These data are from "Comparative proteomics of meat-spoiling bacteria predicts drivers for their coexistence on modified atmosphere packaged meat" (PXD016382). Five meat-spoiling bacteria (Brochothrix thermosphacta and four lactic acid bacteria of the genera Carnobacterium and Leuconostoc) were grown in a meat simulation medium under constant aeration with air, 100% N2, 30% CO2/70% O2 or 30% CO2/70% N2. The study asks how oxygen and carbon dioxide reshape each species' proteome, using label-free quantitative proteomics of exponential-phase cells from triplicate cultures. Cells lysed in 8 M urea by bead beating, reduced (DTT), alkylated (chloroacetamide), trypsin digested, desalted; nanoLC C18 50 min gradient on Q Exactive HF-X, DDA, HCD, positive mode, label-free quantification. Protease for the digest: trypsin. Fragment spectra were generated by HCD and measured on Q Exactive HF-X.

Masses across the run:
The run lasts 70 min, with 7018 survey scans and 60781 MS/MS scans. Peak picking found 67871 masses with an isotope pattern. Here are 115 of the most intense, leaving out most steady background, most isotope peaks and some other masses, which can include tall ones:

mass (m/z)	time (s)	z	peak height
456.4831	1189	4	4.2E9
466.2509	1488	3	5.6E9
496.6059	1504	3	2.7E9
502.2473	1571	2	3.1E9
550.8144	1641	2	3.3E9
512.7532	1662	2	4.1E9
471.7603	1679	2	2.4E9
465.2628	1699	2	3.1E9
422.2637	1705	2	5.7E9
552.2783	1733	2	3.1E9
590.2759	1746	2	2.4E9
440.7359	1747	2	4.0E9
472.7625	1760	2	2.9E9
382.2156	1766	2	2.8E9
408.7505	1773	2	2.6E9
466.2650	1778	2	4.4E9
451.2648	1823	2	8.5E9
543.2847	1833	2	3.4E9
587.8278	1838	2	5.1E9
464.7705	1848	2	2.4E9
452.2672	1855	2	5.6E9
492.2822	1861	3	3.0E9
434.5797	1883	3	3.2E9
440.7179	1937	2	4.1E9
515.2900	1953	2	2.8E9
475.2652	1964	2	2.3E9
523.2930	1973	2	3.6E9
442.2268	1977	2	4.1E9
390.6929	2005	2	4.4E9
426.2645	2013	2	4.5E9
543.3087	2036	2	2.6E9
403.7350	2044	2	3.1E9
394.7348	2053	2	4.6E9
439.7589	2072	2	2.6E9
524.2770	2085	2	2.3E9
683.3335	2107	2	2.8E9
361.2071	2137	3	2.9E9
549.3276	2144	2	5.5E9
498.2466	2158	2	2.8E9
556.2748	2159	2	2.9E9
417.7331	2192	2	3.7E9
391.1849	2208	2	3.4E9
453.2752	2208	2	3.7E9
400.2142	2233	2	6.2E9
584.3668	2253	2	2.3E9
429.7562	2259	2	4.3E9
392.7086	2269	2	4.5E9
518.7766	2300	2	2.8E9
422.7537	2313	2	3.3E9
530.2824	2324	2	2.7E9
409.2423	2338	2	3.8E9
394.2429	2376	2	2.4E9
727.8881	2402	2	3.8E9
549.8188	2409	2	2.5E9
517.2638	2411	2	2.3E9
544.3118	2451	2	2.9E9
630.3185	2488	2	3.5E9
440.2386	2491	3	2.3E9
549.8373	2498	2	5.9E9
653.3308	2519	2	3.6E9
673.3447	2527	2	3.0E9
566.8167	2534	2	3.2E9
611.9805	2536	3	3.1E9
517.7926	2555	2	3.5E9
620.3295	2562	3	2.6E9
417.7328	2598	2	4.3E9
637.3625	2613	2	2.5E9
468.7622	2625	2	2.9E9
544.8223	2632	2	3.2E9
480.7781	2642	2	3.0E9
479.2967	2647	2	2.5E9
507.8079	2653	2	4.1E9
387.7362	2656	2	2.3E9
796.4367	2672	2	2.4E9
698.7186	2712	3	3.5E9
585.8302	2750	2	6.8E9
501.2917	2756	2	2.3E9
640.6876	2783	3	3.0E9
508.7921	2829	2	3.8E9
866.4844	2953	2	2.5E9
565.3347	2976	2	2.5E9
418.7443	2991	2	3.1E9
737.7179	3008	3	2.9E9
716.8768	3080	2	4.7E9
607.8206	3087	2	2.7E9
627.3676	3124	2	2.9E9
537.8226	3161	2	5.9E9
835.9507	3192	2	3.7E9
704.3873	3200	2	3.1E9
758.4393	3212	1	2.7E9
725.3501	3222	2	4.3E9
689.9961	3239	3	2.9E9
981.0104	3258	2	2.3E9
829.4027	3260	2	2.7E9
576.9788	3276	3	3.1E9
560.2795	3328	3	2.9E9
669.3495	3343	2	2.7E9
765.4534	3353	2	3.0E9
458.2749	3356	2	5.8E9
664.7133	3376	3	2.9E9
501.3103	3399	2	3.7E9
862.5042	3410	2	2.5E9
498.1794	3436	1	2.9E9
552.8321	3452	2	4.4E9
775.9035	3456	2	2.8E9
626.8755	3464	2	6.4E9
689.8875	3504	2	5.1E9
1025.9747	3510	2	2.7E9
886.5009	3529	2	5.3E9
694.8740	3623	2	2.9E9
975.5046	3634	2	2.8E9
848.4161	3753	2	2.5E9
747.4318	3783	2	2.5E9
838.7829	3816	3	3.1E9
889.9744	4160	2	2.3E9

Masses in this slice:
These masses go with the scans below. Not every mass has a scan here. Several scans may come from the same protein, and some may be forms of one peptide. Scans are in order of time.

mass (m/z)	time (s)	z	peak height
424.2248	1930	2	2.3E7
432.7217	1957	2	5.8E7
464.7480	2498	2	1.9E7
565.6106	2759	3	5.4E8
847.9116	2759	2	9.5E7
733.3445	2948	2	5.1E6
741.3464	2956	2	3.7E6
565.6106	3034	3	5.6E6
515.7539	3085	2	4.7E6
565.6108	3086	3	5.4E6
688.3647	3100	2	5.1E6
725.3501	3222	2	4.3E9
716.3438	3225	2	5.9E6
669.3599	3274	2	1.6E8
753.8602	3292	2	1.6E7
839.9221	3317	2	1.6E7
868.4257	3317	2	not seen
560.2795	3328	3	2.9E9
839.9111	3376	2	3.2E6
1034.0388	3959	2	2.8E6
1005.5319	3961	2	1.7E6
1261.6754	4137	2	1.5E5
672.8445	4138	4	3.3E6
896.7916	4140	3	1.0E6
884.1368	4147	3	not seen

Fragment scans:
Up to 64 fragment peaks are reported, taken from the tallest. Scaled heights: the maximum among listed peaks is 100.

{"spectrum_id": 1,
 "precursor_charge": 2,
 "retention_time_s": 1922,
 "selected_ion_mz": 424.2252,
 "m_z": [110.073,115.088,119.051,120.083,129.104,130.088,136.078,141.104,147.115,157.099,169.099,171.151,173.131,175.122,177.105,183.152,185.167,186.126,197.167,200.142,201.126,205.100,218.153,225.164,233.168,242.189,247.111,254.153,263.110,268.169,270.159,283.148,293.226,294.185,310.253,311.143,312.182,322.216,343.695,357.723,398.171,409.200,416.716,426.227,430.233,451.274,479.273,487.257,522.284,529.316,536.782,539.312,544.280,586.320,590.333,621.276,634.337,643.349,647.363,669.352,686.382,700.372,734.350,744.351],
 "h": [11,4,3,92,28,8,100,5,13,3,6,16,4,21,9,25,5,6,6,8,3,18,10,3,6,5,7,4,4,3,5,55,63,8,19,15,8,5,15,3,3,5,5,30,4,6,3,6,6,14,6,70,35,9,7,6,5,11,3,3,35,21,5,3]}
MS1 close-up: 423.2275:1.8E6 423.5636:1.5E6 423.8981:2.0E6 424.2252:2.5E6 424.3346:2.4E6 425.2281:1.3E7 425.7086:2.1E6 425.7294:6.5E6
ID: FGVGGPDAK (confidence 0.99)
Fragment matches:
y1 147.115
y2 218.153
y4 430.233
y5 487.257
y6 544.280
y7 643.349
y8 700.372
b2 205.100
y1-H2O 129.104
y1-NH3 130.088
y2-H2O 200.142
y2-NH3 201.126
a2 177.105
imm. F 120.083

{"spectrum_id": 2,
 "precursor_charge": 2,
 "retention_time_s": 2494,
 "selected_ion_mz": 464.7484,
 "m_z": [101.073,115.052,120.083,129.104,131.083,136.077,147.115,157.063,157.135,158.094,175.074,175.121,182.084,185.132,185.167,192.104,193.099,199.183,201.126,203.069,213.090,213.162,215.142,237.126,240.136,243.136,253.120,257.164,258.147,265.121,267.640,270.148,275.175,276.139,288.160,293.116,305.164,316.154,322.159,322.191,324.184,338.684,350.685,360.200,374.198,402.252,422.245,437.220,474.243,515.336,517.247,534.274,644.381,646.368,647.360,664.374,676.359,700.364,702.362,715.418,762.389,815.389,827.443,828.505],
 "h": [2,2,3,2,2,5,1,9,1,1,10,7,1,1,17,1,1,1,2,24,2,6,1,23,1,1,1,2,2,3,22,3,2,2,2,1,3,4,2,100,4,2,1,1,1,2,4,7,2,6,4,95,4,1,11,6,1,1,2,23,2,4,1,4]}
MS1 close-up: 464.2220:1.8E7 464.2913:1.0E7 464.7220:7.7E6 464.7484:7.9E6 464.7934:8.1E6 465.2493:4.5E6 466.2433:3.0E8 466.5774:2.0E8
ID: TYEIFQK (confidence 0.70)
Fragment matches:
y1 147.115
y2 275.175
y3 422.245
y5 664.374
y6 827.443
b2 265.121
y1-H2O 129.104
y2-H2O 257.164
y2-NH3 258.147
y5-H2O 646.368
a2 237.126
imm. Q 101.073
imm. F 120.083
imm. Y 136.077

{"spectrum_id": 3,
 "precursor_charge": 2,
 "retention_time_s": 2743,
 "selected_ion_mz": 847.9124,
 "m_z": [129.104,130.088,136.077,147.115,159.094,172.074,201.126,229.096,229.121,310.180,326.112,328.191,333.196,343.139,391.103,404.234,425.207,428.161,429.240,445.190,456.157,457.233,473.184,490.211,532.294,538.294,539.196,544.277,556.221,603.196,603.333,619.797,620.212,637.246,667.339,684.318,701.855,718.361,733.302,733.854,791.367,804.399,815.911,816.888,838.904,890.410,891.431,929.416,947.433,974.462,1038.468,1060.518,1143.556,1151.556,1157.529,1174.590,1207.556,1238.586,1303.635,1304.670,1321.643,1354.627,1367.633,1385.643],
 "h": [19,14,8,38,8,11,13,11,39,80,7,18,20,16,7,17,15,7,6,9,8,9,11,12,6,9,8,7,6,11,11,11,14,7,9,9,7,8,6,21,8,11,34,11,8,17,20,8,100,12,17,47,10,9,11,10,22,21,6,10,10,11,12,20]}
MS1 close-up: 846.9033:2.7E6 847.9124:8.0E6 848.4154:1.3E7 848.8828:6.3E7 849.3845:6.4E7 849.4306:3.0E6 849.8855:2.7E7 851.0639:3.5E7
ID: LDVESLM[Oxidation]SHELDYK (confidence 0.99)
Fragment matches:
y1 147.115
y2 310.180
y3 425.207
y4 538.294
y5 667.339
y6 804.399
y7 891.431
y8 1038.468
y9 1151.556
y10 1238.586
y10^2 619.797
y11 1367.633
y11^2 684.318
y12^2 733.854
y13^2 791.367
b2 229.121
b3 328.191
b4 457.233
b10 1157.529
b12 1385.643
y1-H2O 129.104
y1-NH3 130.088
y10-CH4SO 1174.590
y11-CH4SO 1303.635
y12-CH4SO^2 701.855
b12-CH4SO 1321.643
a2 201.126
a4 429.240
precursor-CH4SO^2 815.911
precursor-H2O^2 838.904
imm. Y 136.077
Probable second peptide in the scan: NGGNFM[Oxidation]IGGDDAQAWK (2+, m/z 848.88): b2 172.074, b3 229.096, y2 333.196, b4 343.139, y3 404.234, b5 490.211, y4 532.294, y5 603.333, b6 637.246, y6 718.361, y8 890.410, y9 947.433, y10 1060.518, y11 1207.556, y12 1354.627

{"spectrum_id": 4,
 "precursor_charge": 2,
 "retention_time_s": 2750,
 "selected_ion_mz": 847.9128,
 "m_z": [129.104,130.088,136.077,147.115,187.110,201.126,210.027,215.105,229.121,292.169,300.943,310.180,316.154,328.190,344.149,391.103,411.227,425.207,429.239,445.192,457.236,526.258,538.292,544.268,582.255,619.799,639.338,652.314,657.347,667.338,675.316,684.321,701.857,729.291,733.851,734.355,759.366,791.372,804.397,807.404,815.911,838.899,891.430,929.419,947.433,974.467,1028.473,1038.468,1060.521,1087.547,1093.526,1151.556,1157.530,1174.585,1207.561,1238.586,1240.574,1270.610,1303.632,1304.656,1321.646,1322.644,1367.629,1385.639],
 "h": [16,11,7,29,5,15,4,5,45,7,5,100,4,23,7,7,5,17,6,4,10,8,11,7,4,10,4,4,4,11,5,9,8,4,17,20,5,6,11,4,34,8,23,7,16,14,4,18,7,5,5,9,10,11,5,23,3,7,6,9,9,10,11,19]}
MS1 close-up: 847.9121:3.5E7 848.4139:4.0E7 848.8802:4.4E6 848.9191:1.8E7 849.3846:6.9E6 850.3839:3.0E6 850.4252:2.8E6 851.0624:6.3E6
The same precursor as scan 3 and at about the same time. Shared peaks include that scan's y8, y9, y10, y10^2, y11, y11^2, y12^2 and y13^2.
ID: LDVESLM[Oxidation]SHELDYK (confidence 0.99)
Fragment matches:
y1 147.115
y2 310.180
y3 425.207
y4 538.292
y5 667.338
y6 804.397
y8 1038.468
y9 1151.556
y10 1238.586
y10^2 619.799
y11 1367.629
y11^2 684.321
y12^2 733.851
y13^2 791.372
b2 229.121
b3 328.190
b4 457.236
b5 544.268
b6 657.347
b8 891.430
b9 1028.473
b10 1157.530
b11 1270.610
b12 1385.639
y1-H2O 129.104
y1-NH3 130.088
y2-H2O 292.169
y8-CH4SO 974.467
y10-CH4SO 1174.585
y11-CH4SO 1303.632
y11-CH4SO^2 652.314
y11-H2O^2 675.316
y12-CH4SO^2 701.857
y13-CH4SO^2 759.366
b5-H2O 526.258
b6-H2O 639.338
b10-CH4SO 1093.526
b12-CH4SO 1321.646
a2 201.126
a4 429.239
precursor-CH4SO^2 815.911
precursor-H2O^2 838.899
int. DV-CO 187.110
int. DV 215.105
int. VES 316.154
int. DVE 344.149
imm. Y 136.077
y12^2 13C 734.355
b12-CH4SO 13C 1322.644

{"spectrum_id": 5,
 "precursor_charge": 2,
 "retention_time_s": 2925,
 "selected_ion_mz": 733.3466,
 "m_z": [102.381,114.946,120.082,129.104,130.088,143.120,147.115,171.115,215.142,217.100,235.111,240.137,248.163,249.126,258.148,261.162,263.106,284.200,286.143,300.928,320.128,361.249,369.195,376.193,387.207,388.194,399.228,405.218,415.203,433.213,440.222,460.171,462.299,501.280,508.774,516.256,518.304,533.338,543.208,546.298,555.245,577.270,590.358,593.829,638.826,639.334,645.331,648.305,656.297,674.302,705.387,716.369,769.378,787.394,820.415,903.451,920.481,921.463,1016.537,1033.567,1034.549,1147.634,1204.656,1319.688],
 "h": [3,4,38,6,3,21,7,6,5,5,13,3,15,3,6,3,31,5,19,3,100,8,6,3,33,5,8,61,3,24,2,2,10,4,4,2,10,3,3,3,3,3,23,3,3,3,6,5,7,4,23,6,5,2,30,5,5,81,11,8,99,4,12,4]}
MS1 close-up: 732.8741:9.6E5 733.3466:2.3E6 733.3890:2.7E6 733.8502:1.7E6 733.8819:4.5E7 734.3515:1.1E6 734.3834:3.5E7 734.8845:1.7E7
ID: FEM[Oxidation]NTYEIFQK (confidence 0.60)
Fragment matches:
y1 147.115
y1-H2O 129.104
y1-NH3 130.088
y2-NH3 258.148
y3-NH3 405.218
y4-NH3 518.304
a2 249.126
imm. F 120.082

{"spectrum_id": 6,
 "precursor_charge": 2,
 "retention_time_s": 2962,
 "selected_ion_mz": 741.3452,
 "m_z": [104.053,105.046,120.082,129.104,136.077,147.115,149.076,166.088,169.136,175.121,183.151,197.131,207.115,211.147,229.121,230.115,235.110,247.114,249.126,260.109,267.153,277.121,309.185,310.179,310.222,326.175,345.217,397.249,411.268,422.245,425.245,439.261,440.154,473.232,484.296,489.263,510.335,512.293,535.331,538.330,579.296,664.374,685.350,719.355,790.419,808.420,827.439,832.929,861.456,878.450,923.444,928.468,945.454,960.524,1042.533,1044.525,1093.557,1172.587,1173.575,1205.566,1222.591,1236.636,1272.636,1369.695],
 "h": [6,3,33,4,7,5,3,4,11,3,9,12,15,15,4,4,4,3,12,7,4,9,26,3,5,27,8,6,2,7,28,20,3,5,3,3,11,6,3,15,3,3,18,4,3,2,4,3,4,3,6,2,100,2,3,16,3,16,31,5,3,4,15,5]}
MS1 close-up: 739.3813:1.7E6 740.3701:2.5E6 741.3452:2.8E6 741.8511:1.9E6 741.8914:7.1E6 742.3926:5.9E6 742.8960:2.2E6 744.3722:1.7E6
ID: FEM[Dioxidation]NTYEIFQK (confidence 0.75)
Fragment matches:
y1 147.115
y3 422.245
y4 535.331
y5 664.374
y6 827.439
y8 1042.533
y9 1205.566
b2 277.121
b3 440.154
y1-H2O 129.104
a2 249.126
imm. M 104.053
imm. F 120.082
imm. Y 136.077

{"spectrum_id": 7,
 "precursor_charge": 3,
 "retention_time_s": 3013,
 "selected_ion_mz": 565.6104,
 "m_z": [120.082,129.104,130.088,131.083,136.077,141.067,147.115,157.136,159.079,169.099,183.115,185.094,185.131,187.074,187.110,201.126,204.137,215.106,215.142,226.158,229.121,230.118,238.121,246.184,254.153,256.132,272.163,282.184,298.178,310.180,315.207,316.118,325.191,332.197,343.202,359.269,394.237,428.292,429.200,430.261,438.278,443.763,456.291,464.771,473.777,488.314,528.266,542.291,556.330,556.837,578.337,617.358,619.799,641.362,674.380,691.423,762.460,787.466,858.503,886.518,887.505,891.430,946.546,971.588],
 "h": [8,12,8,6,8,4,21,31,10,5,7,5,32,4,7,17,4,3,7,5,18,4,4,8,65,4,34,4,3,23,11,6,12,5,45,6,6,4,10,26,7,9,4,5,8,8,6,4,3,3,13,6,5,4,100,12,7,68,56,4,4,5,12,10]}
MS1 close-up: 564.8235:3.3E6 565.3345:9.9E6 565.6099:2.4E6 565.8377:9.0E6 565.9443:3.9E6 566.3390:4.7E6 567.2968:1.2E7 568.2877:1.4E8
Same neutral mass as scan 3, at another charge, but 4 min later. Recurring here: that scan's b2, y1, y2 and y10^2.
ID: LDVESLM[Oxidation]SHELDYK (confidence 0.90)
Fragment matches:
y1 147.115
y2 310.180
y10^2 619.799
b2 229.121
b8 891.430
y1-H2O 129.104
y1-NH3 130.088
a2 201.126
imm. Y 136.077
Probable second peptide in the scan: ALSPAIFVQGK (2+, m/z 565.84): b2 185.131, y2 204.137, b3 272.163, y3 332.197, y5 578.337, y6 691.423, y7 762.460, y9 946.546

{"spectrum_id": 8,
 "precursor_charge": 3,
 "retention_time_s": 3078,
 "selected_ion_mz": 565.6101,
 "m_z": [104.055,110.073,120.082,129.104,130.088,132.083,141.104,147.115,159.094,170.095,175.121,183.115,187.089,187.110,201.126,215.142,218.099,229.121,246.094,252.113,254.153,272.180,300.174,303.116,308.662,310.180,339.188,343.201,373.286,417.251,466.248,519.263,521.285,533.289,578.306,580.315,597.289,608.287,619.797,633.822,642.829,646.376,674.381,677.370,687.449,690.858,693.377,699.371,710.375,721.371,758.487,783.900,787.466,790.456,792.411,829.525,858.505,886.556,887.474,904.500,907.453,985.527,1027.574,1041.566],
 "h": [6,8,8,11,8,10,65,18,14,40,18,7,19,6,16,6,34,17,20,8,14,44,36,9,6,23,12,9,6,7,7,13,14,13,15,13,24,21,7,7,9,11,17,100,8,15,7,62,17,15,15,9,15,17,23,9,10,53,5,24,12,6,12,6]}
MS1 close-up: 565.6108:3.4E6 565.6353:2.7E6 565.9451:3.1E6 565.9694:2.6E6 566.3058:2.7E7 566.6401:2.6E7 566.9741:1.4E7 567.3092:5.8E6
The same precursor as scan 7. The peaks in common include scan 7's b2, y1, y2 and y10^2.
ID: LDVESLM[Oxidation]SHELDYK (confidence 0.90)
Fragment matches:
y1 147.115
y2 310.180
y10^2 619.797
b2 229.121
y1-H2O 129.104
y1-NH3 130.088
a2 201.126
imm. M 104.055
imm. H 110.073

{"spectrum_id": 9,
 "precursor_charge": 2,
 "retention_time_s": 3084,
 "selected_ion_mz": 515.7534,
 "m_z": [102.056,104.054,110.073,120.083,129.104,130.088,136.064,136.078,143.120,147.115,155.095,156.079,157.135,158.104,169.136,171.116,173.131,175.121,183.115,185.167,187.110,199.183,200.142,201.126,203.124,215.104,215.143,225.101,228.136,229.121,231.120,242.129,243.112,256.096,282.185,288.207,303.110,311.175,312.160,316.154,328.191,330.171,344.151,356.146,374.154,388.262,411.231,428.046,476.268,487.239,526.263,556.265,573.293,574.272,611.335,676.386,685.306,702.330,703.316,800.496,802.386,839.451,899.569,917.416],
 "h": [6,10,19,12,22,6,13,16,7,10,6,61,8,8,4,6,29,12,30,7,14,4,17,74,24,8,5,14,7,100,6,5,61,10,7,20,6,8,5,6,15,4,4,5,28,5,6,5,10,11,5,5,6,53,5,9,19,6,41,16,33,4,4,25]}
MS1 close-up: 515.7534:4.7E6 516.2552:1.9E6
Compared with scan 3, this peptide measures about 664.32 Da lighter. Shared peaks include that scan's b2 and b3. Moved by the same mass: scan 3's y8 to 374.154 (y3 here), y9 to 487.239 (y4 here), y10 to 574.272 (y5 here), y11 to 703.316 (y6 here).
ID: LDVESLMSH (confidence 0.99)
Fragment matches:
y1 156.079
y2 243.112
y3 374.154
y4 487.239
y5 574.272
y6 703.316
y7 802.386
y8 917.416
b2 229.121
b3 328.191
y2-H2O 225.101
y3-H2O 356.146
y5-H2O 556.265
y6-H2O 685.306
b5-H2O 526.263
a2 201.126
int. DV-CO 187.110
int. DV 215.104
int. ESL-H2O 312.160
int. VES 316.154
int. ESL 330.171
int. DVE 344.151
imm. E 102.056
imm. M 104.054
imm. H 110.073

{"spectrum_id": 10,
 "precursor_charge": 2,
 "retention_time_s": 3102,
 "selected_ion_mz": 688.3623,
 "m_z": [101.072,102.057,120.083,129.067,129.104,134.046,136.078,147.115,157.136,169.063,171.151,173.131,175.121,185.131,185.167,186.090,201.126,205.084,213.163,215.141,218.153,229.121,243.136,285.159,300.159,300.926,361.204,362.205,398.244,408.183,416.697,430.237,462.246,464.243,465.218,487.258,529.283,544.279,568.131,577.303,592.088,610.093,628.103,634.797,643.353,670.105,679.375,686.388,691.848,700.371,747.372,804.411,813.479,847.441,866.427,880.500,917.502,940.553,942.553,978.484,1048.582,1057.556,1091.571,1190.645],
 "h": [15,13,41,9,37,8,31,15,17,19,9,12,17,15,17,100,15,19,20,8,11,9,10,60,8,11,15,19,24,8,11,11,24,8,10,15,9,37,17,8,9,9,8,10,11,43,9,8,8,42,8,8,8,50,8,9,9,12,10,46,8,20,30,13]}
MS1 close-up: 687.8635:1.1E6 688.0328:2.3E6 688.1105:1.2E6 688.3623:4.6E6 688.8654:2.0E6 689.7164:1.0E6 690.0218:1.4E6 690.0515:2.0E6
Relative to scan 1, this peptide measures about 528.27 Da heavier. Shared peaks include that scan's y1, y2, y4, y5, y6, y7 and y8.
ID: GQVLMFGVGGPDAK (confidence 0.99)
Fragment matches:
y1 147.115
y2 218.153
y4 430.237
y5 487.258
y6 544.279
y7 643.353
y8 700.371
y9 847.441
y10 978.484
y11 1091.571
y12 1190.645
b2 186.090
b3 285.159
b4 398.244
b5 529.283
y1-H2O 129.104
y2-NH3 201.126
b2-NH3 169.063
int. VL-CO 185.167
int. VL 213.163
imm. Q 101.072
imm. F 120.083

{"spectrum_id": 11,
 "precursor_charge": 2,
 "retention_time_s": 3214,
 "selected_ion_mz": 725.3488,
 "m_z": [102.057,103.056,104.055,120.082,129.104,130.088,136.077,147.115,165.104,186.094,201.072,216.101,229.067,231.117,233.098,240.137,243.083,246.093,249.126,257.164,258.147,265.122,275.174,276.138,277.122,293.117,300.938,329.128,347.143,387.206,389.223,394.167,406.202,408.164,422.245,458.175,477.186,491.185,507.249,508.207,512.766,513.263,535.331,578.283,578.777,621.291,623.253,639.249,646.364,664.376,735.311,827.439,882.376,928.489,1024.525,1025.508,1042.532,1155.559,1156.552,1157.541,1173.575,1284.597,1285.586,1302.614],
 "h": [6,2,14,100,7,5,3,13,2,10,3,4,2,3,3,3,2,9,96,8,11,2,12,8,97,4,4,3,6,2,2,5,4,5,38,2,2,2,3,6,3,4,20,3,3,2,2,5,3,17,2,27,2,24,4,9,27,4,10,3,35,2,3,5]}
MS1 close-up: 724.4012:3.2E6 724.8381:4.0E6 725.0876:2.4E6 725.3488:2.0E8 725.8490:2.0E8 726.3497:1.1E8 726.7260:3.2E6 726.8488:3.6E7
ID: FEMNTYEIFQK (confidence 0.99)
Fragment matches:
y1 147.115
y2 275.174
y3 422.245
y4 535.331
y5 664.376
y6 827.439
y7 928.489
y8 1042.532
y9 1173.575
y10 1302.614
b2 277.122
b3 408.164
b5 623.253
y1-H2O 129.104
y1-NH3 130.088
y2-H2O 257.164
y2-NH3 258.147
y5-H2O 646.364
y8-H2O 1024.525
y8-NH3 1025.508
y8-H2O^2 512.766
y9-H2O 1155.559
y9-NH3 1156.552
y9-H2O^2 578.283
y9-NH3^2 578.777
y10-H2O 1284.597
y10-NH3 1285.586
a2 249.126
int. NT 216.101
int. MN 246.093
int. TY 265.122
int. FQ 276.138
int. YE 293.117
int. MNT 347.143
int. IFQ 389.223
int. TYE 394.167
int. YEI 406.202
int. TYEI 507.249
int. NTYE 508.207
imm. E 102.057
imm. M 104.055
imm. F 120.082
imm. Y 136.077
y8-H2O^2 13C 513.263

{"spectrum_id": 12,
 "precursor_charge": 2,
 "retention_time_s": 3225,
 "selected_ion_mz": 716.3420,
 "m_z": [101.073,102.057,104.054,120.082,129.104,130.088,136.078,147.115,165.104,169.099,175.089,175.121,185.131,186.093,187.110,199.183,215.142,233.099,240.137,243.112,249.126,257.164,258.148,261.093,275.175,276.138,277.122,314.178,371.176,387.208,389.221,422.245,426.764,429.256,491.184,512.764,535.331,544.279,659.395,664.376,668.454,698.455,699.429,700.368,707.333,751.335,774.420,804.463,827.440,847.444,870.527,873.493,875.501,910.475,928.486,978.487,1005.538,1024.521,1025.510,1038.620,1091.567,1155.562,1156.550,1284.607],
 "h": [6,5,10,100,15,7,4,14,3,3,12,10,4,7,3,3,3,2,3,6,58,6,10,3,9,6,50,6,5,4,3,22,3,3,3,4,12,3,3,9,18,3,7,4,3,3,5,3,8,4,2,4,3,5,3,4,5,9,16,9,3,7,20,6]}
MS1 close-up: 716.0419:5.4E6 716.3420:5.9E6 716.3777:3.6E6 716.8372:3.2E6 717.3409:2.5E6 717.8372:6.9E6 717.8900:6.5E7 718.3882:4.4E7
Compared with scan 11, this peptide measures about 18.01 Da lighter. The peaks in common include scan 11's b2, y1, y2, y3, y4, y5 and y6. Moved by the same mass: that scan's y7 to 910.475, y8 to 1024.521, y9 to 1155.562, y10 to 1284.607.
ID: FEMNT[Dehydrated]YEIFQK (confidence 0.85)
Fragment matches:
y1 147.115
y2 275.175
y3 422.245
y4 535.331
y5 664.376
y6 827.440
y7 910.475
y8 1024.521
y8^2 512.764
y9 1155.562
y10 1284.607
b2 277.122
y1-H2O 129.104
y1-NH3 130.088
y2-H2O 257.164
y2-NH3 258.148
a2 249.126
precursor-H2O^2 707.333
int. EM-CO 233.099
int. EM 261.093
int. FQ 276.138
int. IFQ 389.221
imm. Q 101.073
imm. E 102.057
imm. M 104.054
imm. F 120.082
imm. Y 136.078

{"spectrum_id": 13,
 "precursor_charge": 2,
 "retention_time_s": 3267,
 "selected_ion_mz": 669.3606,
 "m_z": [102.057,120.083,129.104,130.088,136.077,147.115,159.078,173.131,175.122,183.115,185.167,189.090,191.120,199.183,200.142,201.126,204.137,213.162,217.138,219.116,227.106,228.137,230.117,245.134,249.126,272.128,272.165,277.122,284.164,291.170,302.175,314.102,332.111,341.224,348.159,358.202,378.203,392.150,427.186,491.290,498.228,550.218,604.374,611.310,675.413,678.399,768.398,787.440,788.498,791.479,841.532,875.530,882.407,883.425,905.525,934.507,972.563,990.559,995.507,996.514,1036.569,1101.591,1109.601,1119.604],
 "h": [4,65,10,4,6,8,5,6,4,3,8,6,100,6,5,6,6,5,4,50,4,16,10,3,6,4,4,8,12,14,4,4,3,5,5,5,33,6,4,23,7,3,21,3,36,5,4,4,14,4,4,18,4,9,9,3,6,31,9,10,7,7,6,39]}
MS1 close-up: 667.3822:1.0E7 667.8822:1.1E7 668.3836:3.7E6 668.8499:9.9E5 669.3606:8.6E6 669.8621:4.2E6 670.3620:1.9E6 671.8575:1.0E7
ID: AFEDSLALLSSGK (confidence 0.99)
Fragment matches:
y1 147.115
y2 204.137
y3 291.170
y4 378.203
y5 491.290
y6 604.374
y7 675.413
y8 788.498
y9 875.530
y10 990.559
y11 1119.604
b2 219.116
b3 348.159
b5 550.218
y1-H2O 129.104
y1-NH3 130.088
y11-H2O 1101.591
a2 191.120
int. SL-CO 173.131
int. SL-H2O 183.115
int. SL 201.126
int. FE-CO 249.126
int. SLA 272.165
int. FE 277.122
int. EDS-H2O 314.102
int. EDS 332.111
int. FED 392.150
imm. E 102.057
imm. F 120.083

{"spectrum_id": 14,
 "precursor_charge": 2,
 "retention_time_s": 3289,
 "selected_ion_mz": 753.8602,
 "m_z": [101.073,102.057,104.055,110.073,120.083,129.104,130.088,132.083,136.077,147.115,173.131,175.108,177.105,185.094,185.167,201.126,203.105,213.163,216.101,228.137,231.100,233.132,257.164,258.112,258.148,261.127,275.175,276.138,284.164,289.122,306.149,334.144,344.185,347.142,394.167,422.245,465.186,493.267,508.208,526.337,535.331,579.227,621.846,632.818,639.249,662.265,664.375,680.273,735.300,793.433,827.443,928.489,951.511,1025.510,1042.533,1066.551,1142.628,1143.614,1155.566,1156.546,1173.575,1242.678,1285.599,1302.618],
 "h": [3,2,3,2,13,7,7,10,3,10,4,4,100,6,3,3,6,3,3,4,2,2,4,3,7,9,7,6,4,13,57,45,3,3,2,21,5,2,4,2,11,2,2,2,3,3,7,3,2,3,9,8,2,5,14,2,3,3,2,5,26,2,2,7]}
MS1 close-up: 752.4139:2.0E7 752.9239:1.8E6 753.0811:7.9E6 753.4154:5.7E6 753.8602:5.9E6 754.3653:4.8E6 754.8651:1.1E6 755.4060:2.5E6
Compared with scan 11, the neutral mass is about 57.02 Da heavier. The peaks in common include that scan's y3, y4, y5, y6, y7, y8, y9 and y10. Shifted by that mass: scan 11's b2 to 334.144, b3 to 465.186, b5 to 680.273.
ID: [Carbamidomethyl]-FEMNTYEIFQK (confidence 0.80)
Fragment matches:
y1 147.115
y2 275.175
y3 422.245
y4 535.331
y5 664.375
y6 827.443
y7 928.489
y8 1042.533
y9 1173.575
y10 1302.618
b2 334.144
b3 465.186
b4 579.227
b5 680.273
y1-H2O 129.104
y1-NH3 130.088
y2-H2O 257.164
y2-NH3 258.148
y8-NH3 1025.510
y9-H2O 1155.566
y9-NH3 1156.546
y10-NH3 1285.599
b5-H2O 662.265
a1 177.105
a2 306.149
int. NT 216.101
int. FQ 276.138
int. MNT 347.142
int. TYE 394.167
int. NTYE 508.208
imm. Q 101.073
imm. E 102.057
imm. M 104.055
imm. F 120.083
imm. Y 136.077

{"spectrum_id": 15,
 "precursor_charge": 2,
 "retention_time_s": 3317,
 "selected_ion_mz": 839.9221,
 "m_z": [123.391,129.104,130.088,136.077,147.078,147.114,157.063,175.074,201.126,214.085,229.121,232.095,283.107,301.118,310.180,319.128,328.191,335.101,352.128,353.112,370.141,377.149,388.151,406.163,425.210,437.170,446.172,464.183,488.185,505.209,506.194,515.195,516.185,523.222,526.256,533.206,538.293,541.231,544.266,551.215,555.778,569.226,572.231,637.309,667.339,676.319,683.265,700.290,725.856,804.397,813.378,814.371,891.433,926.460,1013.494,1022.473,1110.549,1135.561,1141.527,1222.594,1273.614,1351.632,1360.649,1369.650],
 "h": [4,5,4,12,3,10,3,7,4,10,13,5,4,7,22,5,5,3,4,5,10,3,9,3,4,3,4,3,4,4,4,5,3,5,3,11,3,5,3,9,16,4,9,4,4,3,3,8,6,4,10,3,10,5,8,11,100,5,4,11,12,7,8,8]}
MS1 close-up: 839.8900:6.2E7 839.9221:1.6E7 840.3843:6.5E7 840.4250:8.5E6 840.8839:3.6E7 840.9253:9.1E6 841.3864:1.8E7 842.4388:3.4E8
Against scan 8, this peptide measures about 15.98 Da lighter. Shared peaks include that scan's b2, y1 and y2.
ID: LDVESLMSHELDYK (confidence 0.90)
Fragment matches:
y1 147.114
y2 310.180
y3 425.210
y4 538.293
y5 667.339
y6 804.397
y7 891.433
y8 1022.473
y9 1135.561
y10 1222.594
y11 1351.632
y11^2 676.319
y12^2 725.856
b2 229.121
b3 328.191
b5 544.266
b10 1141.527
b12 1369.650
y1-H2O 129.104
y1-NH3 130.088
b5-H2O 526.256
a2 201.126
imm. Y 136.077

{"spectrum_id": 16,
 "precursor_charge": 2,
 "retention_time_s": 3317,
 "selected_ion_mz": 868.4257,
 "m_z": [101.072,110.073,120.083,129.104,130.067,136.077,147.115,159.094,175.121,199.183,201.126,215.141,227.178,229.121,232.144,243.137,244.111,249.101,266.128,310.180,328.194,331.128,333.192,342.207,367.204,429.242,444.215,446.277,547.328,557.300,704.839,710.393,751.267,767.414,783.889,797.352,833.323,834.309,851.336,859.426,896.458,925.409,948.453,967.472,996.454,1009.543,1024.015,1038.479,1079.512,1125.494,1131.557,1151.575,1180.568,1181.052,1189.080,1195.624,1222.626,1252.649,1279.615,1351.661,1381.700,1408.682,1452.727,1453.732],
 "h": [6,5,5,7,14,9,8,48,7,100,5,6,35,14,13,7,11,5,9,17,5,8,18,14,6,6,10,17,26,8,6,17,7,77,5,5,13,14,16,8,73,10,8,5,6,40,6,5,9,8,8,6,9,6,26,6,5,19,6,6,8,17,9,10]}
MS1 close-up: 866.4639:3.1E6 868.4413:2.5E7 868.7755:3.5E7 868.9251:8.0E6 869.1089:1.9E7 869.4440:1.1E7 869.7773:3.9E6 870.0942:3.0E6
ID: LDVESLMSH[Carbamidomethyl]ELDYK (confidence 0.30)
Fragment matches:
y1 147.115
y2 310.180
y7 948.453
y10 1279.615
y11^2 704.839
b2 229.121
b3 328.194
y1-H2O 129.104
a2 201.126
precursor-H2O^2 859.426
imm. H 110.073
imm. Y 136.077

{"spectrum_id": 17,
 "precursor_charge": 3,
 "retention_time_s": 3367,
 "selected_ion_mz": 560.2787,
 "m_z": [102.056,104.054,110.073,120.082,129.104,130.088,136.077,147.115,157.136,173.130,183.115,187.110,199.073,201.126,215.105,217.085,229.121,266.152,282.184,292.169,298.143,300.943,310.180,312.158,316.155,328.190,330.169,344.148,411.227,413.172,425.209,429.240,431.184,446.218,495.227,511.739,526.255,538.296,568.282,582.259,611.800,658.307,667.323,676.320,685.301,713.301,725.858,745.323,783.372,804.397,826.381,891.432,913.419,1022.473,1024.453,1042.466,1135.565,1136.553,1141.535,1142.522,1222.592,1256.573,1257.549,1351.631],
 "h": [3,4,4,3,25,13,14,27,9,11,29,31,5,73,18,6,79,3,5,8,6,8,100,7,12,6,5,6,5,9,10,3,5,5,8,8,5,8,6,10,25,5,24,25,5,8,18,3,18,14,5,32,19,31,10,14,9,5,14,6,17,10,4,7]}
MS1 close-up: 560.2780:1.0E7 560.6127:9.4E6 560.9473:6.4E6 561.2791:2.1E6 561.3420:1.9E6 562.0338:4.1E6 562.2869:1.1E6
Same neutral mass as scan 15, in a different charge state. Shared peaks include that scan's y6, y7, y8, y9, y10, y11, y11^2 and y12^2.
ID: LDVESLMSHELDYK (confidence 0.99)
Fragment matches:
y1 147.115
y2 310.180
y3 425.209
y4 538.296
y6 804.397
y7 891.432
y7^2 446.218
y8 1022.473
y8^2 511.739
y9 1135.565
y9^2 568.282
y10 1222.592
y10^2 611.800
y11 1351.631
y11^2 676.320
y12^2 725.858
y13^2 783.372
b2 229.121
b3 328.190
b10 1141.535
y1-H2O 129.104
y1-NH3 130.088
y2-H2O 292.169
y11-H2O^2 667.323
b5-H2O 526.255
a2 201.126
int. DV-CO 187.110
int. ES-H2O 199.073
int. DV 215.105
int. ES 217.085
int. VES-H2O 298.143
int. ESL-H2O 312.158
int. VES 316.155
int. ESL 330.169
int. DVE 344.148
int. VESL 429.240
int. DVES 431.184
int. HELD 495.227
imm. E 102.056
imm. M 104.054
imm. H 110.073
imm. Y 136.077

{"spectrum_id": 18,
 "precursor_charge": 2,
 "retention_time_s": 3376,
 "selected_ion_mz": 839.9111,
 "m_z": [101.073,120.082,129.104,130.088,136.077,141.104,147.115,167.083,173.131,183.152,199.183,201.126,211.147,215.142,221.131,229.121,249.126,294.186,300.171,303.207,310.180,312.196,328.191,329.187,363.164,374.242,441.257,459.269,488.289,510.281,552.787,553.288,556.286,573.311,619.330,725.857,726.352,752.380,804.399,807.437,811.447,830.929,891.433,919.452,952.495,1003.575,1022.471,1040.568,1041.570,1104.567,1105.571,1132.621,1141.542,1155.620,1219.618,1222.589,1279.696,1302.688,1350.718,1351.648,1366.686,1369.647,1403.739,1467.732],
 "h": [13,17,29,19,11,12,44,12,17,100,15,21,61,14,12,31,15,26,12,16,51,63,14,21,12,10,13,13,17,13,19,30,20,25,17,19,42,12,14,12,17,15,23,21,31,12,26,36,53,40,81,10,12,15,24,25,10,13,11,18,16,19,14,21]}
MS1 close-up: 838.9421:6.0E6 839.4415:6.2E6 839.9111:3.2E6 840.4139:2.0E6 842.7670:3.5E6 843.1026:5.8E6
Same neutral mass as scan 17, in a different charge state and at about the same time. The peaks in common include scan 17's y1, y2, y6, y7, y8, y10, y11 and y12^2.
ID: LDVESLMSHELDYK (confidence 0.99)
Fragment matches:
y1 147.115
y2 310.180
y6 804.399
y7 891.433
y8 1022.471
y10 1222.589
y11 1351.648
y12^2 725.857
b2 229.121
b3 328.191
b10 1141.542
b12 1369.647
y1-H2O 129.104
y1-NH3 130.088
a2 201.126
imm. Y 136.077

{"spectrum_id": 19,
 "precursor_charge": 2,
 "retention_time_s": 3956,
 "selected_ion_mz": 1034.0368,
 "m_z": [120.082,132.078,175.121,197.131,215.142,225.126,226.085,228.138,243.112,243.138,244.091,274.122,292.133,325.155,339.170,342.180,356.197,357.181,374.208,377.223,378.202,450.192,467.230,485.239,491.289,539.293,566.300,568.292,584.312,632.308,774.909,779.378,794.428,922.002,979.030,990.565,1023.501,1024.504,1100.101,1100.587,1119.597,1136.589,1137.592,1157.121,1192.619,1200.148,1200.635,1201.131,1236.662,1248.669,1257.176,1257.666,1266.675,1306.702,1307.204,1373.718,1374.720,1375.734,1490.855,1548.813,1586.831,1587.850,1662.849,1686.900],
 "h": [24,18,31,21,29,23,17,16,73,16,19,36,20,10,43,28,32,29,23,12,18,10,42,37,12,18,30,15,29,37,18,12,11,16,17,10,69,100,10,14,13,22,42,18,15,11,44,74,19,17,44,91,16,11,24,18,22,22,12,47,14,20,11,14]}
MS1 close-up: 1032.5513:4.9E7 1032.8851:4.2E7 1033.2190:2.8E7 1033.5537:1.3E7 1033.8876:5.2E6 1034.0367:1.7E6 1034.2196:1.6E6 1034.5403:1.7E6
Compared with scan 13, the neutral mass is about 729.35 Da heavier. Recurring here: scan 13's y4, y5, y10 and y11.
ID: GSFINPNAFEDSLALLSSGK (confidence 0.90)
Fragment matches:
y4 378.202
y5 491.289
y10 990.565
y11 1119.597
y12 1266.675
y15 1548.813
y15^2 774.909
y16 1662.849
b3 292.133
y12-H2O 1248.669
b3-H2O 274.122
imm. F 120.082

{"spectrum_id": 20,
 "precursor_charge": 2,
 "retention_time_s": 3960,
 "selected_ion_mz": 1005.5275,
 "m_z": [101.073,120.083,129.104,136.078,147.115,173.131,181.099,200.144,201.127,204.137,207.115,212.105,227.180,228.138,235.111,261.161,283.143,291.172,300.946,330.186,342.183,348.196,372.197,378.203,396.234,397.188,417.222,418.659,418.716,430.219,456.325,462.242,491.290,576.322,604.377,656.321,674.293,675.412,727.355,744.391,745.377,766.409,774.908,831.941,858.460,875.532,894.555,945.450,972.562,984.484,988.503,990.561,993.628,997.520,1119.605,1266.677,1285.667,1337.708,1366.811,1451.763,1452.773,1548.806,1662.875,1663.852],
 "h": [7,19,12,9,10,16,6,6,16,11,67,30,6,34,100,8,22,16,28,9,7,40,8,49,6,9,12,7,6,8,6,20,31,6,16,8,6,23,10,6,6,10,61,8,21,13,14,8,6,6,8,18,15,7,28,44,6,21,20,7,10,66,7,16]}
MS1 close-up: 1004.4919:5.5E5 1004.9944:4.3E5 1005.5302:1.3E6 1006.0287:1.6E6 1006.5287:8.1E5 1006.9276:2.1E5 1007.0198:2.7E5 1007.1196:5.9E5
Against scan 19, this peptide measures about 57.02 Da lighter. The two peak together, so the shorter may have broken off the longer in the ion source. Shared peaks include that scan's y4, y5, y10, y11, y12, y15, y15^2 and y16. Moved by the same mass: that scan's b3 to 235.111 (b2 here).
ID: SFINPNAFEDSLALLSSGK (confidence 0.99)
Fragment matches:
y1 147.115
y2 204.137
y3 291.172
y4 378.203
y5 491.290
y6 604.377
y7 675.412
y9 875.532
y10 990.561
y11 1119.605
y12 1266.677
y13 1337.708
y14 1451.763
y15 1548.806
y15^2 774.908
y16 1662.875
y16^2 831.941
b2 235.111
b3 348.196
b4 462.242
y1-H2O 129.104
y10-H2O 972.562
b3-H2O 330.186
b6-NH3 656.321
b7-NH3 727.355
a2 207.115
int. SL-CO 173.131
int. IN-CO 200.144
int. SL 201.127
int. NP 212.105
int. LL 227.180
int. IN 228.138
int. FI 261.161
int. PNA 283.143
int. NPNA 397.188
imm. F 120.083
y14 13C 1452.773

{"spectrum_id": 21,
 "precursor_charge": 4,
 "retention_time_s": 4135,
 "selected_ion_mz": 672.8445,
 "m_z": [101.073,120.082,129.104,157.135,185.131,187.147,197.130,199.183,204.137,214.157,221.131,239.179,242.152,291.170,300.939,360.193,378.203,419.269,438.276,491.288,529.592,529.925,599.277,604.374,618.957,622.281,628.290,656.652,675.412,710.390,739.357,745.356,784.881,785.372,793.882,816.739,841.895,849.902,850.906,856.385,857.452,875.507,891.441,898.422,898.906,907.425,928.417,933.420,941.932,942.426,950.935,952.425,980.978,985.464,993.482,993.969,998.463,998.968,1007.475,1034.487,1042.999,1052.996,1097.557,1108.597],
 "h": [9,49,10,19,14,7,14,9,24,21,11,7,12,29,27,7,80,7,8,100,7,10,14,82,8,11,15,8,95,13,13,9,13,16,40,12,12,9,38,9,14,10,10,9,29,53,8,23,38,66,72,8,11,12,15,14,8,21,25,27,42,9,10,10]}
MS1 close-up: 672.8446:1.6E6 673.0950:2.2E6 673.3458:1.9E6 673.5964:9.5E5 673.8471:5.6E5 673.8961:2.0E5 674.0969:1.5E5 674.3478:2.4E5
Relative to scan 20, this peptide measures about 678.31 Da heavier. Recurring here: that scan's y2, y3, y4, y5, y6 and y7.
ID: QLTIQGSFINPNAFEDSLALLSSGK, carrying a calcium ion in place of two protons (+37.947 Da) at an undetermined site (confidence 0.90)
Fragment matches:
y2 204.137
y3 291.170
y4 378.203
y5 491.288
y6 604.374
y7 675.412
y14^2 745.356
y15^2 793.882
y16^2 850.906
y18^2 980.978
y20^2 1052.996
b2 242.152
y1-H2O 129.104
y4-H2O 360.193
y15-H2O^2 784.881
y15-NH3^2 785.372
y16-H2O^2 841.895
b4-H2O 438.276
b7-H2O 710.390
b8-H2O 857.452
a1 101.073
a2 214.157
int. LA-CO 157.135
int. LA 185.131
imm. F 120.082

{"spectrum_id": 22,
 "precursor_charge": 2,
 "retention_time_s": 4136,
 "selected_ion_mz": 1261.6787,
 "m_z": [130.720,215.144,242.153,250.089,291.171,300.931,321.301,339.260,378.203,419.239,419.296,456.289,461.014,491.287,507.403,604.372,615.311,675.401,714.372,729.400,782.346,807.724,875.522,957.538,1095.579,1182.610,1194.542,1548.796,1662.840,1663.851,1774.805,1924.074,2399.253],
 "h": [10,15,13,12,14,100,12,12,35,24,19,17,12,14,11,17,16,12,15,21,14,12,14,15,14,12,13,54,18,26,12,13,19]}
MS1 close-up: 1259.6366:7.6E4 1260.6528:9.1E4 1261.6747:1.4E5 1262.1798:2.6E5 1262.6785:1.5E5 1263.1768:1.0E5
Relative to scan 19, the neutral mass is about 455.28 Da heavier. Recurring here: scan 19's y4, y5, y15 and y16.
ID: LTIQGSFINPNAFEDSLALLSSGK (confidence 0.90)
Fragment matches:
y3 291.171
y4 378.203
y5 491.287
y6 604.372
y7 675.401
y9 875.522
y15 1548.796
y16 1662.840
b2 215.144
b4 456.289
b7-H2O 729.400
y16 13C 1663.851

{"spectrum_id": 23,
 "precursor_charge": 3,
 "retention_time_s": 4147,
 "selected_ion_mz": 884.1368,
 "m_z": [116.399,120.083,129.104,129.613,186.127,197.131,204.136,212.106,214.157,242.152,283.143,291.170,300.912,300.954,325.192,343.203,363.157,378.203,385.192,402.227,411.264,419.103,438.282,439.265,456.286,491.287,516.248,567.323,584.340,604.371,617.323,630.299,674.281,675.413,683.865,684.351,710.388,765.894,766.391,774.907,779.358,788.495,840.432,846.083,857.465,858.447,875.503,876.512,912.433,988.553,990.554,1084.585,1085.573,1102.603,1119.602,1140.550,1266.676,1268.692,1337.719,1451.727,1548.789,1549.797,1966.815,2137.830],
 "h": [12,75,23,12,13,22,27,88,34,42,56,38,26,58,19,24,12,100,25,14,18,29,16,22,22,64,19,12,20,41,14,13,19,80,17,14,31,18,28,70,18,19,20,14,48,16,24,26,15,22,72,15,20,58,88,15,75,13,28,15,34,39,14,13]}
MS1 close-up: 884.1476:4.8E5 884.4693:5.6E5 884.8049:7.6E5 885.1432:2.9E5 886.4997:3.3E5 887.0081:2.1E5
Compared with scan 21, this peptide measures about 37.96 Da lighter. The peaks in common include that scan's b2, y2, y3, y4, y5, y6 and y7. Shifted by that mass, divided by the ion's charge: scan 21's y15^2 to 774.907.
ID: QLTIQGSFINPNAFEDSLALLSSGK (confidence 0.99)
Fragment matches:
y2 204.136
y3 291.170
y4 378.203
y5 491.287
y6 604.371
y7 675.413
y8 788.495
y10 990.554
y11 1119.602
y12 1266.676
y13 1337.719
y15 1548.789
y15^2 774.907
b2 242.152
b3 343.203
b4 456.286
b5 584.340
b9 988.553
b10 1102.603
y1-H2O 129.104
y2-H2O 186.127
y15-H2O^2 765.894
y15-NH3^2 766.391
b3-H2O 325.192
b4-H2O 438.282
b4-NH3 439.265
b5-NH3 567.323
b7-H2O 710.388
b8-H2O 857.465
b8-NH3 858.447
b10-H2O 1084.585
b10-NH3 1085.573
a2 214.157
int. NP 212.106
int. PNA 283.143
int. PNAFED 674.281
imm. F 120.083
y15 13C 1549.797

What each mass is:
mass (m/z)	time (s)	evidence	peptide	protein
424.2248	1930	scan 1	FGVGGPDAK	Zinc-dependent alcohol dehydrogenase family protein (A0AB35FY11)
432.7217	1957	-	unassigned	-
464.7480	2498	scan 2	TYEIFQK (uncertain)	Zinc-dependent alcohol dehydrogenase family protein (A0AB35FY11), if the peptide is right
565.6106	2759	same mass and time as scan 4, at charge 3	LDVESLM[Oxidation]SHELDYK	Zinc-dependent alcohol dehydrogenase family protein (A0AB35FY11)
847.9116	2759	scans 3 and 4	LDVESLM[Oxidation]SHELDYK	Zinc-dependent alcohol dehydrogenase family protein (A0AB35FY11)
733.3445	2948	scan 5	FEM[Oxidation]NTYEIFQK (uncertain)	Zinc-dependent alcohol dehydrogenase family protein (A0AB35FY11), if the peptide is right
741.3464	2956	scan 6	FEM[Dioxidation]NTYEIFQK (uncertain)	Zinc-dependent alcohol dehydrogenase family protein (A0AB35FY11), if the peptide is right
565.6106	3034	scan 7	LDVESLM[Oxidation]SHELDYK	Zinc-dependent alcohol dehydrogenase family protein (A0AB35FY11)
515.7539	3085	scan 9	LDVESLMSH	Zinc-dependent alcohol dehydrogenase family protein (A0AB35FY11)
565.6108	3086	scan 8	LDVESLM[Oxidation]SHELDYK	Zinc-dependent alcohol dehydrogenase family protein (A0AB35FY11)
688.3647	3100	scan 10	GQVLMFGVGGPDAK	Zinc-dependent alcohol dehydrogenase family protein (A0AB35FY11)
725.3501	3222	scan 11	FEMNTYEIFQK	Zinc-dependent alcohol dehydrogenase family protein (A0AB35FY11)
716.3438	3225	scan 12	FEMNT[Dehydrated]YEIFQK	Zinc-dependent alcohol dehydrogenase family protein (A0AB35FY11)
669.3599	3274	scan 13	AFEDSLALLSSGK	Zinc-dependent alcohol dehydrogenase family protein (A0AB35FY11)
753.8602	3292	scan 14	[Carbamidomethyl]-FEMNTYEIFQK (uncertain)	Zinc-dependent alcohol dehydrogenase family protein (A0AB35FY11), if the peptide is right
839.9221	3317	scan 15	LDVESLMSHELDYK	Zinc-dependent alcohol dehydrogenase family protein (A0AB35FY11)
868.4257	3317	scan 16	LDVESLMSH[Carbamidomethyl]ELDYK (only a guess)	Zinc-dependent alcohol dehydrogenase family protein (A0AB35FY11), if the peptide is right
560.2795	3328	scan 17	LDVESLMSHELDYK	Zinc-dependent alcohol dehydrogenase family protein (A0AB35FY11)
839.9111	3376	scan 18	LDVESLMSHELDYK	Zinc-dependent alcohol dehydrogenase family protein (A0AB35FY11)
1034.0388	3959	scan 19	GSFINPNAFEDSLALLSSGK	Zinc-dependent alcohol dehydrogenase family protein (A0AB35FY11)
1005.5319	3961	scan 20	SFINPNAFEDSLALLSSGK	Zinc-dependent alcohol dehydrogenase family protein (A0AB35FY11)
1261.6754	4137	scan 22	LTIQGSFINPNAFEDSLALLSSGK	Zinc-dependent alcohol dehydrogenase family protein (A0AB35FY11)
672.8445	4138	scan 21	QLTIQGSFINPNAFEDSLALLSSGK + a calcium ion in place of two protons (+37.947 Da) (site open)	Zinc-dependent alcohol dehydrogenase family protein (A0AB35FY11)
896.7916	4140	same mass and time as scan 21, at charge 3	QLTIQGSFINPNAFEDSLALLSSGK with a calcium ion in place of two protons (+37.947 Da) (unlocalised)	Zinc-dependent alcohol dehydrogenase family protein (A0AB35FY11)
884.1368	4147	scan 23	QLTIQGSFINPNAFEDSLALLSSGK	Zinc-dependent alcohol dehydrogenase family protein (A0AB35FY11)

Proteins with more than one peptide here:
- Scans 1, 3, 4, 7, 8, 9, 10, 11, 12, 13, 15, 17, 18, 19, 20, 21, 22 and 23: 10 peptides of Zinc-dependent alcohol dehydrogenase family protein (KII88_01880, A0AB35FY11). These scans cover residues 250-313 of its 338 residues. Scans 2, 5, 6, 14 and 16 may belong here too.